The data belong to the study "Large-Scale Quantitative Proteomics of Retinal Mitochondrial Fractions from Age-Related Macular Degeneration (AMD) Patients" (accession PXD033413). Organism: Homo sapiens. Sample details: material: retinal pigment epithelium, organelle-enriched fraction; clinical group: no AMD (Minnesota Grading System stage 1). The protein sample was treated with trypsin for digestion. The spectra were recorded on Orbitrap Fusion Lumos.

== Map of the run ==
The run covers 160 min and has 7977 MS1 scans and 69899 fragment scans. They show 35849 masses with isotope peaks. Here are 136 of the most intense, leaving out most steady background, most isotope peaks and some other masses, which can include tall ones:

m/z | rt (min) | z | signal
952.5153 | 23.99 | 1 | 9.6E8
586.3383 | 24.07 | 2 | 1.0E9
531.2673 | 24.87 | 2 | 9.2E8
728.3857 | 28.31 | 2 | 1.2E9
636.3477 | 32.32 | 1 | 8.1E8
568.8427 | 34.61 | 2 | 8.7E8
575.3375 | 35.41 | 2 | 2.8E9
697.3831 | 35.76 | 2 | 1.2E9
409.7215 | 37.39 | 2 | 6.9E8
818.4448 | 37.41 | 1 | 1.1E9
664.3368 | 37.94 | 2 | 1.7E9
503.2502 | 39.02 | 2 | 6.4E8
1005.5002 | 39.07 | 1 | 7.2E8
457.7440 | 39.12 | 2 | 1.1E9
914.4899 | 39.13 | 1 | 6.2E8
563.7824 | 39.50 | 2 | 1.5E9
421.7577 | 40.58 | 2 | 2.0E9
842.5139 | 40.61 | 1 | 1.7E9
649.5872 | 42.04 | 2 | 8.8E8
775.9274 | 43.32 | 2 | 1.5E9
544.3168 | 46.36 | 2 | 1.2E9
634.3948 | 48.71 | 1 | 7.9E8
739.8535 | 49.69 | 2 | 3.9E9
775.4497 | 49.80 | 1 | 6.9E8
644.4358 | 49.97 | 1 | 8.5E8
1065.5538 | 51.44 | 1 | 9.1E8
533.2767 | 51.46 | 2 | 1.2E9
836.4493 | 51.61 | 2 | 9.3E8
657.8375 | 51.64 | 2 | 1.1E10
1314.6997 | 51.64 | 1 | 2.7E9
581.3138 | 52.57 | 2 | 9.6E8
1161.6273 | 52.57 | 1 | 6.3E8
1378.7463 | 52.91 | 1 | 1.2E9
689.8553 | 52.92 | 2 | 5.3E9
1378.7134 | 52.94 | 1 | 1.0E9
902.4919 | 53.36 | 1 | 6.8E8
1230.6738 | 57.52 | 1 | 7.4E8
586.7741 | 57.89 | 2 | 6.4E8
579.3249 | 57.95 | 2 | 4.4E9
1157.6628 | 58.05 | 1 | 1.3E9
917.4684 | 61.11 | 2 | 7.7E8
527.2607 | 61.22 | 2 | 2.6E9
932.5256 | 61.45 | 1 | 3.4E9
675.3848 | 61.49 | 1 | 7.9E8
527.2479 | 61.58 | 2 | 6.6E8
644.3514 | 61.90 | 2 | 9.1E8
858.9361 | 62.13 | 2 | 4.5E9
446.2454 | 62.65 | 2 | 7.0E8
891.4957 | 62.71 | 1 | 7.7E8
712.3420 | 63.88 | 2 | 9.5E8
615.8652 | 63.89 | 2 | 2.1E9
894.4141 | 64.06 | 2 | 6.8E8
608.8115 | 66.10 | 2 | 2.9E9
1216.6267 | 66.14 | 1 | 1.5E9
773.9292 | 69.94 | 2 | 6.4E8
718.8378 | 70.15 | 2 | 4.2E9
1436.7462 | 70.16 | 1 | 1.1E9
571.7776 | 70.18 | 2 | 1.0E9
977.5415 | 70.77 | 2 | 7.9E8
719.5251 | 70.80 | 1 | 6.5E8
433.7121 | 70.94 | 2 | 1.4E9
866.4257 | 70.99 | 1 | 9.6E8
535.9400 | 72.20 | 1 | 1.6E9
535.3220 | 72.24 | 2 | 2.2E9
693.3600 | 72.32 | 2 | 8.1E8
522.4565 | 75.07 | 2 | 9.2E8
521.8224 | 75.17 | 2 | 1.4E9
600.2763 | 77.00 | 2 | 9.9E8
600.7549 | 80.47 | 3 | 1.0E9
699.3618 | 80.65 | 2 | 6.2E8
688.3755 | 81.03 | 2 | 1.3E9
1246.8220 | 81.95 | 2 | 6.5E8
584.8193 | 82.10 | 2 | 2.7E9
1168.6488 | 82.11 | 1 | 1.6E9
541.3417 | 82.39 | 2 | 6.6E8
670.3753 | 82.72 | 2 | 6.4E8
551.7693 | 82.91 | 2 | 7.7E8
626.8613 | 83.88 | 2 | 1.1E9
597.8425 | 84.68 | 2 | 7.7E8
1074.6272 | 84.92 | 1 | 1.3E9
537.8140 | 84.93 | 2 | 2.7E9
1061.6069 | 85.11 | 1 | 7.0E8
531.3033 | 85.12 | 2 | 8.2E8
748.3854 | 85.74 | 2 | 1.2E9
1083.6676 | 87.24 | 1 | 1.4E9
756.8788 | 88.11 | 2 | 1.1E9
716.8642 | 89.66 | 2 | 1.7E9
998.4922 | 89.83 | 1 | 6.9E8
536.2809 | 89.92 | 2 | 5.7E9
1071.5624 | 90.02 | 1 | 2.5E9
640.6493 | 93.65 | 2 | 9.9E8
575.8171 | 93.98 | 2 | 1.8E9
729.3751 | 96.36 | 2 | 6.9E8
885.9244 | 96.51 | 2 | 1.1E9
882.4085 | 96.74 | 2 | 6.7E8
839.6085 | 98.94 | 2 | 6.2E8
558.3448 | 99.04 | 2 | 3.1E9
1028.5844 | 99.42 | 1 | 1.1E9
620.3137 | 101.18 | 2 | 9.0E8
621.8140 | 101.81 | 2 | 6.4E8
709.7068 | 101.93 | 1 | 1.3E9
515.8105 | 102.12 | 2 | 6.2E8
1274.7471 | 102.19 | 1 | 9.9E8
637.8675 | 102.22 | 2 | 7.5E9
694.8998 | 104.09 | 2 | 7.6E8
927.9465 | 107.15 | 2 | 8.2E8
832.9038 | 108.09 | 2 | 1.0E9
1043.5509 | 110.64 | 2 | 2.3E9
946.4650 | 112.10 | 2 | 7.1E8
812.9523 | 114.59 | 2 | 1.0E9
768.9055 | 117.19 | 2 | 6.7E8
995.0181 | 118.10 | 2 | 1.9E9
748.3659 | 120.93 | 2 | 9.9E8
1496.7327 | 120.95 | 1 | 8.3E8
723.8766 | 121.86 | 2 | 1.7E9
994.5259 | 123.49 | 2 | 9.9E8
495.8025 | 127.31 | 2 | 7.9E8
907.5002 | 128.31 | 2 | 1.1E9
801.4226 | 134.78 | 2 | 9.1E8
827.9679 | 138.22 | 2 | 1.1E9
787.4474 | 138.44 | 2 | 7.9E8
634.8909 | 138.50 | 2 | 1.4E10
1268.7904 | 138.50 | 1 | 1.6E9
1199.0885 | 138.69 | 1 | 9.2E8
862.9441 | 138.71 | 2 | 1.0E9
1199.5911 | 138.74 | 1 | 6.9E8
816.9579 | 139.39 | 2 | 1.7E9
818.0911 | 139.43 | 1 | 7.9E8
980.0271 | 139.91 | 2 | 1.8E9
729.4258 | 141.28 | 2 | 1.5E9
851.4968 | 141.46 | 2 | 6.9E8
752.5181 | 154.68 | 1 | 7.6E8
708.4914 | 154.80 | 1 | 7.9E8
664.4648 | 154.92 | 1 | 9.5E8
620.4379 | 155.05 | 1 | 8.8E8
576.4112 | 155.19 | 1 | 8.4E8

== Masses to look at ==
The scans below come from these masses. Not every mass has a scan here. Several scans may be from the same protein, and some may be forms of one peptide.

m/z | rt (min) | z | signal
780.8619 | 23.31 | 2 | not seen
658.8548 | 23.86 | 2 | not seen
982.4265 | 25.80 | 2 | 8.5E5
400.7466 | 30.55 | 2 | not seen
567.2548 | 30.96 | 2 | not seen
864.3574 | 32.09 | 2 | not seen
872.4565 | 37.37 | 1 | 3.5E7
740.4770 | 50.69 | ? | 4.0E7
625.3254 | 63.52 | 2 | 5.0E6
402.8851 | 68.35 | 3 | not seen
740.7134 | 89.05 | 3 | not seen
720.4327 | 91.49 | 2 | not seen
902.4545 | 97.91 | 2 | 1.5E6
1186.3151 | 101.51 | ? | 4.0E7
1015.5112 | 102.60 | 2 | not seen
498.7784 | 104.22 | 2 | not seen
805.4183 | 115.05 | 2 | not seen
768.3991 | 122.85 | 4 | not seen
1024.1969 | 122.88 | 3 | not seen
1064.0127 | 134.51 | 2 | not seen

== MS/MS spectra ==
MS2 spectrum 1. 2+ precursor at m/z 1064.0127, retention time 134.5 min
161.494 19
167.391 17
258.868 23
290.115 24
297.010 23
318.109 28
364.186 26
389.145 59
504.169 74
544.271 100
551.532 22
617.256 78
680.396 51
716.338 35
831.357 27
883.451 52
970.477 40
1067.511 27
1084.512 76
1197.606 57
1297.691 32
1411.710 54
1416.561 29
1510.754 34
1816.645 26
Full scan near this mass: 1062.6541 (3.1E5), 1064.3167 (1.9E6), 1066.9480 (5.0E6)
Candidate peptides:
#1 D(-h2o)GYADIVDVLNSPLEGPDQK - 85%
From: Acyl-coenzyme A thioesterase 1 (ACOT1, Q86TX2) (or a close relative)
Marked peaks: y5 544.271; y8 +PLE 883.451; y9 +S 970.477; y10 +N 1084.512; y11 +L 1197.606; y13 +DV 1411.710; y14 +V 1510.754; b3 +D(-h2o)GY 318.109; b4 +A 389.145; b5 +D 504.169; b6 +I 617.256; b7 +V 716.338; b8 +D 831.357; y10-NH3 1067.511; a3 290.115

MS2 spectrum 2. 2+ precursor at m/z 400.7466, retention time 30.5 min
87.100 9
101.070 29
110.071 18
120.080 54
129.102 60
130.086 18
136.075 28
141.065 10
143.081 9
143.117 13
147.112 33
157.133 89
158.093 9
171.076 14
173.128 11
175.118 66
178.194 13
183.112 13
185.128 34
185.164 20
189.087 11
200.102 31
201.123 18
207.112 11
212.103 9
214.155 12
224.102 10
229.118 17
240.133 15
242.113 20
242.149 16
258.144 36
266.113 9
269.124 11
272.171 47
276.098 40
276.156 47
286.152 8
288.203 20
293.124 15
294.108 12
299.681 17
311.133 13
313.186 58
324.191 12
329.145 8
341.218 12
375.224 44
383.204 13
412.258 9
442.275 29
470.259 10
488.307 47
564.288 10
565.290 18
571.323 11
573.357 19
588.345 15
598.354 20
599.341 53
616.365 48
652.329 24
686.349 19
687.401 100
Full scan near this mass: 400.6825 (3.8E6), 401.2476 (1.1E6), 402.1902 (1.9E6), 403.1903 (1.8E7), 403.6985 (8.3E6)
Candidate peptides:
#1 LAQLVEK - 99%
From: Syntaxin-binding protein 3 (STXBP3, O00186) (or a close relative)
Marked peaks: y1 +K 147.112; y2 +E 276.156; y3 +V 375.224; y4 +L 488.307; y5 +Q 616.365; y6 +A 687.401; b2 +LA 185.128; b3 +Q 313.186; y1-H2O 129.102; y1-NH3 130.086; y2-H2O 258.144; y5-H2O 598.354; y5-NH3 599.341; y5-H2O++ 299.681; a2 157.133; int. AQ 200.102; int. VE-CO 201.123; int. QL-CO 214.155; int. VE 229.118; int. QL 242.149; int. QLV 341.218; int. AQLV 412.258; int. QLVE 470.259; imm. Q 101.070

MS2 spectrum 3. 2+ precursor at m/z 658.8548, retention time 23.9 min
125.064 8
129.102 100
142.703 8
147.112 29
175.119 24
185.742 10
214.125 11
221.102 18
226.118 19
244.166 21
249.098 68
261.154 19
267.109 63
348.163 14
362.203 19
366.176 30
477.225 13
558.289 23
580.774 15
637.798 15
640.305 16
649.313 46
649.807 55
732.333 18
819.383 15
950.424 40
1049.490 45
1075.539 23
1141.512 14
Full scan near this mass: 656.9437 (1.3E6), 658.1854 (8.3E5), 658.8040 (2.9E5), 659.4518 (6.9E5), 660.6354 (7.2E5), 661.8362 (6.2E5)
Candidate peptides: no peptide assigned

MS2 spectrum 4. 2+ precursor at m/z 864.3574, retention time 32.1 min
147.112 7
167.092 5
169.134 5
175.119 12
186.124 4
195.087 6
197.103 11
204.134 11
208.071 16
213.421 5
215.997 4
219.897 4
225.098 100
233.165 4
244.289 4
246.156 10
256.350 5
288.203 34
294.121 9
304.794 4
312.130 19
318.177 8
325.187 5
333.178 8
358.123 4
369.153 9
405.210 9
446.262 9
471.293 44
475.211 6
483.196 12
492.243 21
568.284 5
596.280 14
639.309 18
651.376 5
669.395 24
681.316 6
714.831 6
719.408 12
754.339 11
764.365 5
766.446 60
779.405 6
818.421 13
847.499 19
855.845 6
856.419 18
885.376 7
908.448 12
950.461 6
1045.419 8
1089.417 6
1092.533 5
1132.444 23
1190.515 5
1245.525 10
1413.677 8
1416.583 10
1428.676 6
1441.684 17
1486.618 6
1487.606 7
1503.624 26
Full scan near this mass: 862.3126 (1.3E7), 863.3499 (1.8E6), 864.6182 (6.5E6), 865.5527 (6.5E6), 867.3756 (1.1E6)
Candidate peptides:
#1 SHSGNISC(cam)MDFSSNGK - 99%
From: Transducin beta-like protein 2 (TBL2, Q9Y4P3)
Marked peaks: y1 +K 147.112; y2 +G 204.134; y3 +N 318.177; y4 +S 405.210; y5 +S 492.243; y6 +F 639.309; y7 +D 754.339; y8 +M 885.376; y9 +C(cam) 1045.419; y10 +S 1132.444; y11 +I 1245.525; y13 +GN 1416.583; y14 +S 1503.624; b2 +SH 225.098; b3 +S 312.130; b4 +G 369.153; b5 +N 483.196; b6 +I 596.280; b10 1089.417; y2-H2O 186.124; y5-NH3 475.211; y14-NH3 1486.618; b3-H2O 294.121; a2 197.103; a6 568.284; prec-NH3++ 855.845

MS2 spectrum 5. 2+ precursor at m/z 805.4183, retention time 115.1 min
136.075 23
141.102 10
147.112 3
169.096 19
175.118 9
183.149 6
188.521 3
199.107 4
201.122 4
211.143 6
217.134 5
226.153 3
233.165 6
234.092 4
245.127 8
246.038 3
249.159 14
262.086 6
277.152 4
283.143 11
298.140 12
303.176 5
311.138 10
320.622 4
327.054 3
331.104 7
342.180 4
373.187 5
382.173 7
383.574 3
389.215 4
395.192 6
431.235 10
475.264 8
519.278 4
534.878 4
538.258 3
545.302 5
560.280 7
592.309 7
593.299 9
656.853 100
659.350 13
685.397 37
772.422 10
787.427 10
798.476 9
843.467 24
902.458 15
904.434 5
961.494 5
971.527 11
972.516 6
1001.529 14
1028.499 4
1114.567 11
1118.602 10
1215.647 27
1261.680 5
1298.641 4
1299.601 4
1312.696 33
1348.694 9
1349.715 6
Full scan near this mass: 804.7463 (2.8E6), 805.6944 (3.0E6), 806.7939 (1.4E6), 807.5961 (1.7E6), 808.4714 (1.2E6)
Candidate peptides:
#1 PAEPPFQALVEAAGGR - 99%
From: Uncharacterized protein C2orf72 (C2orf72, A6NCS6)
Marked peaks: y1 +R 175.118; y5 431.235; y6 +E 560.280; y7 +V 659.350; y8 +L 772.422; y9 +A 843.467; y10 +Q 971.527; y11 +F 1118.602; y12 +P 1215.647; y13 +P 1312.696; y13++ 656.853; b2 +PA 169.096; b3 +E 298.140; b4 +P 395.192; a2 141.102; int. PF-CO 217.134; int. PF 245.127; int. PPF 342.180; int. PFQ 373.187

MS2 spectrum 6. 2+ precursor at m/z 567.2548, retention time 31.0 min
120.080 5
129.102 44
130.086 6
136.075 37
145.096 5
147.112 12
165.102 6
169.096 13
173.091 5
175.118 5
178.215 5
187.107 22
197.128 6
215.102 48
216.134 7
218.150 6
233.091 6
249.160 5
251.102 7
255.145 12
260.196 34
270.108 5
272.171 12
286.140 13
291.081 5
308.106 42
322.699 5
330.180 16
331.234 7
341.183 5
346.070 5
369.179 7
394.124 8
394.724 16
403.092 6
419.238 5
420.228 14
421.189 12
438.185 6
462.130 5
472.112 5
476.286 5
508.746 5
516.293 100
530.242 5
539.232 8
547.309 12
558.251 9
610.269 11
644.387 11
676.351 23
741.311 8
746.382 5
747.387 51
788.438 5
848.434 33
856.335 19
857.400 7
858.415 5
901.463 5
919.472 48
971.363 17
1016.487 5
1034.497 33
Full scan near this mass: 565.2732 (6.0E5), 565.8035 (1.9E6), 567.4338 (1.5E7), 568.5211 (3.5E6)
Candidate peptides:
#1 C(pyrocam)SDGSKPFPR - 70%
From: Group XIIA secretory phospholipase A2 (PLA2G12A, Q9BZM1), if the peptide is right
Marked peaks: y1 +R 175.118; y2 +P 272.171; y3 +F 419.238; y4 +P 516.293; y5 +K 644.387; y5++ 322.699; y7 +GS 788.438; y7++ 394.724; b3 +C(pyrocam)SD 346.070; b4 +G 403.092; y2-NH3 255.145; b5-H2O 472.112; prec-H2O++ 558.251; imm. F 120.080

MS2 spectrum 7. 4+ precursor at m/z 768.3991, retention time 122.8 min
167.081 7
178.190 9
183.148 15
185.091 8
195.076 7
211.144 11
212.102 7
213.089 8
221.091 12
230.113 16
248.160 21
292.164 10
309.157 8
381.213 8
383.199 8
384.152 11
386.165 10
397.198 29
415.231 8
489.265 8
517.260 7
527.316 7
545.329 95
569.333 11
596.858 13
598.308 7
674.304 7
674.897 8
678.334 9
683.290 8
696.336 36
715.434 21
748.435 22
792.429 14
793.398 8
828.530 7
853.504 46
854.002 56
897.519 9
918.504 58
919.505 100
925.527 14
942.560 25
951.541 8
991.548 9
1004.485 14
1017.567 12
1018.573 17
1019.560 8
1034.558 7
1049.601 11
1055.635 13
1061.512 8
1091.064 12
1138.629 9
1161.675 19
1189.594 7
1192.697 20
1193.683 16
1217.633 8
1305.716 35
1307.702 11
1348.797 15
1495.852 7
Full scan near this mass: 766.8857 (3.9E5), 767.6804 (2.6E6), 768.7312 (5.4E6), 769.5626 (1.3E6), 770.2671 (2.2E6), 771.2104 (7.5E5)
Candidate peptides:
#1 YGYKPSPPNGC(cam)GSPLFGVHLNIGIPSLTK - 99%
From: Group XIIA secretory phospholipase A2 (PLA2G12A, Q9BZM1)
Marked peaks: y2 +TK 248.160; y5 +PSL 545.329; y7 +GI 715.434; y8 +I 828.530; y9 +N 942.560; y10 +L 1055.635; y11 +H 1192.697; y11++ 596.858; y13 +GV 1348.797; y13++ 674.897; y14 +F 1495.852; y14++ 748.435; y16++ +PL 853.504; y16+++ 569.333; y18++ +GS 925.527; y21++ +NGC(cam) 1091.064; y23+++ +PP 792.429; b2 +YG 221.091; b3 +Y 384.152; b6 +KPS 696.336; b7 +P 793.398; b7++ 397.198; b9 +PN 1004.485; b10 +G 1061.512; b13++ +C(cam)GS 683.290; y5-H2O 527.316; b6-H2O 678.334; b13-H2O++ 674.304; int. PS-H2O 167.081; int. PL-CO 183.148; int. PS 185.091; int. PL 211.144; int. PN 212.102; int. YK 292.164; int. PPN 309.157; int. PLFG 415.231; y16++ isotope 854.002

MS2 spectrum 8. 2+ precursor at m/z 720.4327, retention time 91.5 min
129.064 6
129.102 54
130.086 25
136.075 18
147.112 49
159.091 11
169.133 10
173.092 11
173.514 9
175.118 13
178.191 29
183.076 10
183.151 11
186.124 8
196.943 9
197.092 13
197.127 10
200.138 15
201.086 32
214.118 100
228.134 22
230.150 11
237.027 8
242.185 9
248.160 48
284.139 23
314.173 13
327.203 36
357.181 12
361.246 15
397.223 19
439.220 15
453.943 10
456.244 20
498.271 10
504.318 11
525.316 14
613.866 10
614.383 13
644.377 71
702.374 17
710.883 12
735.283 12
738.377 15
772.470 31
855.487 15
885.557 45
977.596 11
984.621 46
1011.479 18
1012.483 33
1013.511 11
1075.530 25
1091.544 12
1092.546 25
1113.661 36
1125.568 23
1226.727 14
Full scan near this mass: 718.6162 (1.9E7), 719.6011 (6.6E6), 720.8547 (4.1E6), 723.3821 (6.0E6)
Candidate peptides:
#1 VNLEVIKPWITK - 99%
From: Serine/arginine repetitive matrix protein 1 (SRRM1, Q8IYB3)
Marked peaks: y1 +K 147.112; y2 +T 248.160; y3 +I 361.246; y5 +PW 644.377; y6 +K 772.470; y7 +I 885.557; y8 +V 984.621; y9 +E 1113.661; b2 +VN 214.118; b3 +L 327.203; b4 +E 456.244; y1-H2O 129.102; y1-NH3 130.086; y2-H2O 230.150; b2-NH3 197.092; b4-NH3 439.220; a2 186.124; int. NL-CO 200.138; int. NL 228.134; int. IK 242.185; int. PW 284.139; int. PWI 397.223; int. PWIT 498.271; int. IKPW 525.316; imm. W 159.091

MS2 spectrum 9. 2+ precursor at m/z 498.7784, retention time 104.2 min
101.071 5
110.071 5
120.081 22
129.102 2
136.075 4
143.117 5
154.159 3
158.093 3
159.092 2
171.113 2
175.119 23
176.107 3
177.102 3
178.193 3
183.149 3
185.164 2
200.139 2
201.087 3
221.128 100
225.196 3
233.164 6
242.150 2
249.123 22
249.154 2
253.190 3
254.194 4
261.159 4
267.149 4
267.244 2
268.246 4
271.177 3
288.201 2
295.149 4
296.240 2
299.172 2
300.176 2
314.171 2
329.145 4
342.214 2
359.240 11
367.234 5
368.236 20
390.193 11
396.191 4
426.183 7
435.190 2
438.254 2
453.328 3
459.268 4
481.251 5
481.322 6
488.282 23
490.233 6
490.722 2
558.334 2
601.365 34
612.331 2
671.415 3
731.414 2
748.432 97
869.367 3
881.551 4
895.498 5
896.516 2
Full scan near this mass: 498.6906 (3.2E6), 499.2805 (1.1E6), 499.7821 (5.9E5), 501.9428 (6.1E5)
Candidate peptides:
#1 TFFLEALR - 99%
From: Haloacid dehalogenase-like hydrolase domain-containing protein 2 (HDHD2, Q9H0R4)
Marked peaks: y1 +R 175.119; y2 +L 288.201; y3 +A 359.240; y4 +E 488.282; y5 +L 601.365; y6 +F 748.432; y7 +F 895.498; b2 +TF 249.123; b3 +F 396.191; y1-NH3 158.093; y2-NH3 271.177; y3-NH3 342.214; y6-NH3 731.414; a2 221.128; int. EA 201.087; int. FL-CO 233.164; int. FL 261.159; int. LEA 314.171; imm. F 120.081

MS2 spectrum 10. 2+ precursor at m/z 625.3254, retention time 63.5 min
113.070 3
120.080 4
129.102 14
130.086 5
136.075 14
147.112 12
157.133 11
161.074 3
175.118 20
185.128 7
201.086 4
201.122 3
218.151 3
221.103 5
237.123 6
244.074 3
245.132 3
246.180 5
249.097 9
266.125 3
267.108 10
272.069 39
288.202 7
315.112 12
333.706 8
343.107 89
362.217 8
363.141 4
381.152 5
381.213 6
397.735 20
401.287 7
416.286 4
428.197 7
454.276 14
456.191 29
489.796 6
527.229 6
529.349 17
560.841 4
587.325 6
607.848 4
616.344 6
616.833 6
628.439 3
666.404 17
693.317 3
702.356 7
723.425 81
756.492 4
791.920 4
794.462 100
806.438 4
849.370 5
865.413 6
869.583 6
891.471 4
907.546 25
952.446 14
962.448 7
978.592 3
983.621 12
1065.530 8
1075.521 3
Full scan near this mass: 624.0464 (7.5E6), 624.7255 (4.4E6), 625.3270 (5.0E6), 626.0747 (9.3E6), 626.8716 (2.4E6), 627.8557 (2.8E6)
Candidate peptides:
#1 C(pyrocam)GAALAGHQLIR - 70%
From: DNA-dependent protein kinase catalytic subunit (PRKDC, P78527), if the peptide is right
Marked peaks: y1 +R 175.118; y2 +I 288.202; y3 +L 401.287; y4 +Q 529.349; y5 +H 666.404; y6 +G 723.425; y6++ 362.217; y7 +A 794.462; y7++ 397.735; y8 +L 907.546; y8++ 454.276; y9 +A 978.592; y9++ 489.796; b3 +C(pyrocam)GA 272.069; b4 +A 343.107; b5 +L 456.191; b6 +A 527.229; b9 +GHQ 849.370; b10 +L 962.448; a3 244.074; a4 315.112; a5 428.197; int. AL-CO 157.133; int. AL 185.128; int. HQ 266.125

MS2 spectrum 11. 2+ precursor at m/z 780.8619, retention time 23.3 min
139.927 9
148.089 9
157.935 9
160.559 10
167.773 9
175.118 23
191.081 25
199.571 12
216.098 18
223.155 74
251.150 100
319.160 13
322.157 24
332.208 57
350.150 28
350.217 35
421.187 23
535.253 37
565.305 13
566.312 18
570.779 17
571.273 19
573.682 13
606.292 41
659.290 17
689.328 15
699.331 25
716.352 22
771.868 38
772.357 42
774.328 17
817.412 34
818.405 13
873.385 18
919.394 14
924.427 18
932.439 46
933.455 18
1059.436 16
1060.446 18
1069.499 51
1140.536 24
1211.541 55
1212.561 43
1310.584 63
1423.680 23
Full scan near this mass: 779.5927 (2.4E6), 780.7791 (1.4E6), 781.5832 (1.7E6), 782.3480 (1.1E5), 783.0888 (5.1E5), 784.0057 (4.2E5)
Candidate peptides:
#1 YWAAHDKEEAANR - 99%
From: Contactin-1 (CNTN1, Q12860)
Marked peaks: y1 +R 175.118; y6 689.328; y7 +K 817.412; y8 +D 932.439; y9 +H 1069.499; y9++ 535.253; y10 +A 1140.536; y10++ 570.779; y11++ +A 606.292; y12++ +W 699.331; b2 +YW 350.150; b3 +A 421.187; a2 322.157; prec-H2O++ 771.868; prec-NH3++ 772.357

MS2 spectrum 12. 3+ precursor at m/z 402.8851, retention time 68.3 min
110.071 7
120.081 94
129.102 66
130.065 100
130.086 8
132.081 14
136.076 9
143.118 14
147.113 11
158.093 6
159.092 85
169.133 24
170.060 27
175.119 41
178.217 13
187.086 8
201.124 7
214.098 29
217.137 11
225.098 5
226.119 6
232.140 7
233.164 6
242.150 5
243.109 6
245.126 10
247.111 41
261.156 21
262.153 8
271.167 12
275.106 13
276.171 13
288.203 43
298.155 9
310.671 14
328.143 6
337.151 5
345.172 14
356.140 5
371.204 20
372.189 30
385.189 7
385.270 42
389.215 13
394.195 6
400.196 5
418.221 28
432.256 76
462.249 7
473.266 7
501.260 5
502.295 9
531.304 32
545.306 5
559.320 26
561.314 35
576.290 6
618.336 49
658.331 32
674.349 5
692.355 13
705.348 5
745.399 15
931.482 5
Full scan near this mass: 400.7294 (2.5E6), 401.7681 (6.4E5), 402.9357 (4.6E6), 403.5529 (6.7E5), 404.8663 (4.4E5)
Candidate peptides:
#1 FKWWGLQNK - 99%
From: Phosphatidylinositol transfer protein alpha isoform (PITPNA, Q00169)
Marked peaks: y1 +K 147.113; y2 +N 261.156; y3 +Q 389.215; y4 +L 502.295; y5 +G 559.320; y6 +W 745.399; y7 +W 931.482; b2 +FK 276.171; b3 +W 462.249; b5 +WG 705.348; y1-H2O 129.102; y1-NH3 130.086; y3-H2O 371.204; y3-NH3 372.189; int. KWW 501.260; imm. F 120.081; imm. W 159.092

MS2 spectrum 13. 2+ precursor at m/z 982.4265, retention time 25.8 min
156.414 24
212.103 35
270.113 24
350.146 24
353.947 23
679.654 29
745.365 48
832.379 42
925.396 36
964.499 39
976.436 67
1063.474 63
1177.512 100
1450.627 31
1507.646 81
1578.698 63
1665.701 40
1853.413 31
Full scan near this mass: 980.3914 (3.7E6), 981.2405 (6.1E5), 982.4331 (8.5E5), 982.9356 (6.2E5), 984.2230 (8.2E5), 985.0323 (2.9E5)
Candidate peptides:
#1 NPSSAGSWNSGSSGPGSTGNR - 99%
From: Fibrinogen alpha chain (FGA, P02671)
Marked peaks: y8 745.365; y9 +S 832.379; y11 +GS 976.436; y12 +S 1063.474; y13 +N 1177.512; y15 +SW 1450.627; y16 +G 1507.646; y17 +A 1578.698; y18 +S 1665.701; y20++ +PS 925.396; b2 +NP 212.103

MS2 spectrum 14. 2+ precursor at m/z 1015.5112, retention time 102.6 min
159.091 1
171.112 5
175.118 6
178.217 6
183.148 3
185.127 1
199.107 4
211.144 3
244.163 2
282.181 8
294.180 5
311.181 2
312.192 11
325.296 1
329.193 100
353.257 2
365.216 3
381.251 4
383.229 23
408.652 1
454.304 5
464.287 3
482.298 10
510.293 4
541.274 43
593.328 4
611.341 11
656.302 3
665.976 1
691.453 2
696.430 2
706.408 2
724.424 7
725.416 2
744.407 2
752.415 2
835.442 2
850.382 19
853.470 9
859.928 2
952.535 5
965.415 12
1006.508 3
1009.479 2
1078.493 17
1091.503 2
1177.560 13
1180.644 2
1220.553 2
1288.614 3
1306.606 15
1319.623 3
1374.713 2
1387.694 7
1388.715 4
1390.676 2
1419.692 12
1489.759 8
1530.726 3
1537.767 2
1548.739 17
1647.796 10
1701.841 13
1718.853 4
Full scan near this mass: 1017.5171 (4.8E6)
Candidate peptides:
#1 TPLAVELEVLDGHDPDPGR - 99%
From: Acyl-coenzyme A thioesterase 1 (ACOT1, Q86TX2) (or a close relative)
Marked peaks: y1 +R 175.118; y3 +PG 329.193; y5 +PD 541.274; y6 +D 656.302; y8 +GH 850.382; y9 +D 965.415; y10 +L 1078.493; y11 +V 1177.560; y12 +E 1306.606; y13 +L 1419.692; y14 +E 1548.739; y15 +V 1647.796; y16 +A 1718.853; y16++ 859.928; b2 +TP 199.107; b3 +L 312.192; b4 +A 383.229; b5 +V 482.298; b6 +E 611.341; b7 +L 724.424; b8 +E 853.470; b9 +V 952.535; b11 +LD 1180.644; b13 +GH 1374.713; b14 +D 1489.759; b16 +PD 1701.841; y3-H2O 311.181; y14-H2O 1530.726; b3-H2O 294.180; b4-H2O 365.216; b5-H2O 464.287; b6-H2O 593.328; b7-H2O 706.408; a2 171.112; a5 454.304; a7 696.430; prec-H2O++ 1006.508; int. PL-CO 183.148; int. LA 185.127; int. PL 211.144; int. PLA 282.181; int. PLAV 381.251; int. PLAVE 510.293

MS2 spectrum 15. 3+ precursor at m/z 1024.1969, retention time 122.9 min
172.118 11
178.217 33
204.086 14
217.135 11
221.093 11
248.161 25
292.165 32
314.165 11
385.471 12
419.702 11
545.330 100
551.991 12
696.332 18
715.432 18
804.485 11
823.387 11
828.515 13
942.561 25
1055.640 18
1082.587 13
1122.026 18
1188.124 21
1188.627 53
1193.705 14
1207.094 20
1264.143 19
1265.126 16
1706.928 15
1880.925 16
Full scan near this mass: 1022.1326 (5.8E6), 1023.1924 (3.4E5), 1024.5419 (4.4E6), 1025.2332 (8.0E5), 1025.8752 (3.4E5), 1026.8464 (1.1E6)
Same neutral mass as scan 7, in a different charge state and at about the same time. Shared peaks include that scan's b2, b6, y2, y5, y7, y8, y9 and y10.
Candidate peptides:
#1 YGYKPSPPNGC(cam)GSPLFGVHLNIGIPSLTK - 90%
From: Group XIIA secretory phospholipase A2 (PLA2G12A, Q9BZM1)
Marked peaks: y2 +TK 248.161; y5 +PSL 545.330; y7 +GI 715.432; y8 +I 828.515; y9 +N 942.561; y10 +L 1055.640; y23++ 1188.124; b2 +YG 221.093; b6 696.332; b21++ 1122.026; b23++ +IG 1207.094; y3-H2O++ 172.118; int. YK 292.165; y23++ isotope 1188.627

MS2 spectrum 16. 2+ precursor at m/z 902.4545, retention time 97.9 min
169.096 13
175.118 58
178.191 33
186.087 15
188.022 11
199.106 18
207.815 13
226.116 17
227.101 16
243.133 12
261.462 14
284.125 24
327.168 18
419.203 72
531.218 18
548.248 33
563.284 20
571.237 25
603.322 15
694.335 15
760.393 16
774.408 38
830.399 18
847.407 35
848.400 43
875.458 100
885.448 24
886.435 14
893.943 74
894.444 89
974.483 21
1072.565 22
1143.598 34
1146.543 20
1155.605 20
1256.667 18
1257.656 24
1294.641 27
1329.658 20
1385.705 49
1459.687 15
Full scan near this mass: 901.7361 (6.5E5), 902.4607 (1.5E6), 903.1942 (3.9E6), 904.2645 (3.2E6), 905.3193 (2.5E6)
Candidate peptides:
#1 RFDEILEASD(-h2o)GIMVAR - 20%
#2 RFDEILE(-h2o)ASDGIMVAR - 10%
#3 RFDEILEAS(-h2o)DGIMVAR - 5%
The doubt is over which residue is modified.
From: Pyruvate kinase PKM (PKM, P14618), if the peptide is right
Marked peaks under the best match: y1 +R 175.118; y11 1143.598; y12 +I 1256.667; y13 +E 1385.705; b3 +RFD 419.203; b4 +E 548.248; b6 +IL 774.408; b8 +EA 974.483; b13 1459.687; y11-H2O++ 563.284; b4-NH3 531.218; b7-H2O 885.448; b7-NH3 886.435; prec-NH3++ 893.943; int. EI 243.133; prec-NH3++ isotope 894.444

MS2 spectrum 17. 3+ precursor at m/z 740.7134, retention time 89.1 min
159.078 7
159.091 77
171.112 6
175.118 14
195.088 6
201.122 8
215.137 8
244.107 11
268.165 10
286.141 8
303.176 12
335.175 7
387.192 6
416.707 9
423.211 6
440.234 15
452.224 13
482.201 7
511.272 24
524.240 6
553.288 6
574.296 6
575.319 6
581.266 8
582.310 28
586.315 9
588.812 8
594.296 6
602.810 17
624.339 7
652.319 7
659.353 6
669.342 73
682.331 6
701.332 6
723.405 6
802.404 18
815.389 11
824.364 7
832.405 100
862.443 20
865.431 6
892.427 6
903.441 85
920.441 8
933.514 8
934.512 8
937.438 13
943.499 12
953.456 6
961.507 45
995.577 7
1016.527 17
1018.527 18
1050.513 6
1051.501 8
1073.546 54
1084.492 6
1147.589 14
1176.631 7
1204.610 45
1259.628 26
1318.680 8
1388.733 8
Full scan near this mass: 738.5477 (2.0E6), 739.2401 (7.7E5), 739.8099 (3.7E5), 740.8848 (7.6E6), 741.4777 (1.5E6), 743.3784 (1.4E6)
Candidate peptides:
#1 GPLLGHTDAVWGLAYSAAHQR - 99%
From: Striatin (STRN, O43815)
Marked peaks: y1 +R 175.118; y2 +Q 303.176; y3 +H 440.234; y4 +A 511.272; y5 +A 582.310; y6 +S 669.342; y6++ 335.175; y7 +Y 832.405; y7++ 416.707; y8 +A 903.441; y8++ 452.224; y9 +L 1016.527; y10 +G 1073.546; y11 +W 1259.628; y17++ 920.441; b3 +GPL 268.165; b9 862.443; b10 +V 961.507; b11 +W 1147.589; b11++ 574.296; b12 +G 1204.610; b12++ 602.810; b13++ +L 659.353; b14 +A 1388.733; y3-NH3 423.211; y6-NH3 652.319; b10-H2O 943.499; a10 933.514; int. SA 159.078; int. LG 171.112; int. GH 195.088; int. WG 244.107; int. DAV 286.141; imm. W 159.091; a10 isotope 934.512

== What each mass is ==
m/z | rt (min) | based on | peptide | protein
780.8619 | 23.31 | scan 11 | YWAAHDKEEAANR | CNTN1
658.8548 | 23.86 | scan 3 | unknown | -
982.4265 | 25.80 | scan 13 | NPSSAGSWNSGSSGPGSTGNR | FGA
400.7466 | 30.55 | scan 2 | LAQLVEK | STXBP3 (or a close relative)
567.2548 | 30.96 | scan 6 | C(pyrocam)SDGSKPFPR (uncertain) | PLA2G12A, if the peptide is right
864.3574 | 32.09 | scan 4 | SHSGNISC(cam)MDFSSNGK | TBL2
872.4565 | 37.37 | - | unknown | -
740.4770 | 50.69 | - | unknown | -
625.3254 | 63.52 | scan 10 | C(pyrocam)GAALAGHQLIR (uncertain) | PRKDC, if the peptide is right
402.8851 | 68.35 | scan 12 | FKWWGLQNK | PITPNA
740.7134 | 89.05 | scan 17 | GPLLGHTDAVWGLAYSAAHQR | STRN
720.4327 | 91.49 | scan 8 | VNLEVIKPWITK | SRRM1
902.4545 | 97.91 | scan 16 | RFDEILEASD(-h2o)GIMVAR (only a guess) | PKM, if the peptide is right
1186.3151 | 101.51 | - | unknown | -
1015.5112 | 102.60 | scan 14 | TPLAVELEVLDGHDPDPGR | ACOT1 (or a close relative)
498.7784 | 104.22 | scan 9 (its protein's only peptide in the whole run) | TFFLEALR | HDHD2 (rests on one peptide)
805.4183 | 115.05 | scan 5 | PAEPPFQALVEAAGGR | C2orf72
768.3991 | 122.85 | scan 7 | YGYKPSPPNGC(cam)GSPLFGVHLNIGIPSLTK | PLA2G12A
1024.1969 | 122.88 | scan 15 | YGYKPSPPNGC(cam)GSPLFGVHLNIGIPSLTK | PLA2G12A
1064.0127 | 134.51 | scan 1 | D(-h2o)GYADIVDVLNSPLEGPDQK | ACOT1 (or a close relative)

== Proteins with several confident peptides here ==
- Scans 1 and 14: 2 peptides of Acyl-coenzyme A thioesterase 1 (ACOT1, Q86TX2). These scans cover residues 100-118 and 287-306 of its 421 residues. Each could also come from a close relative.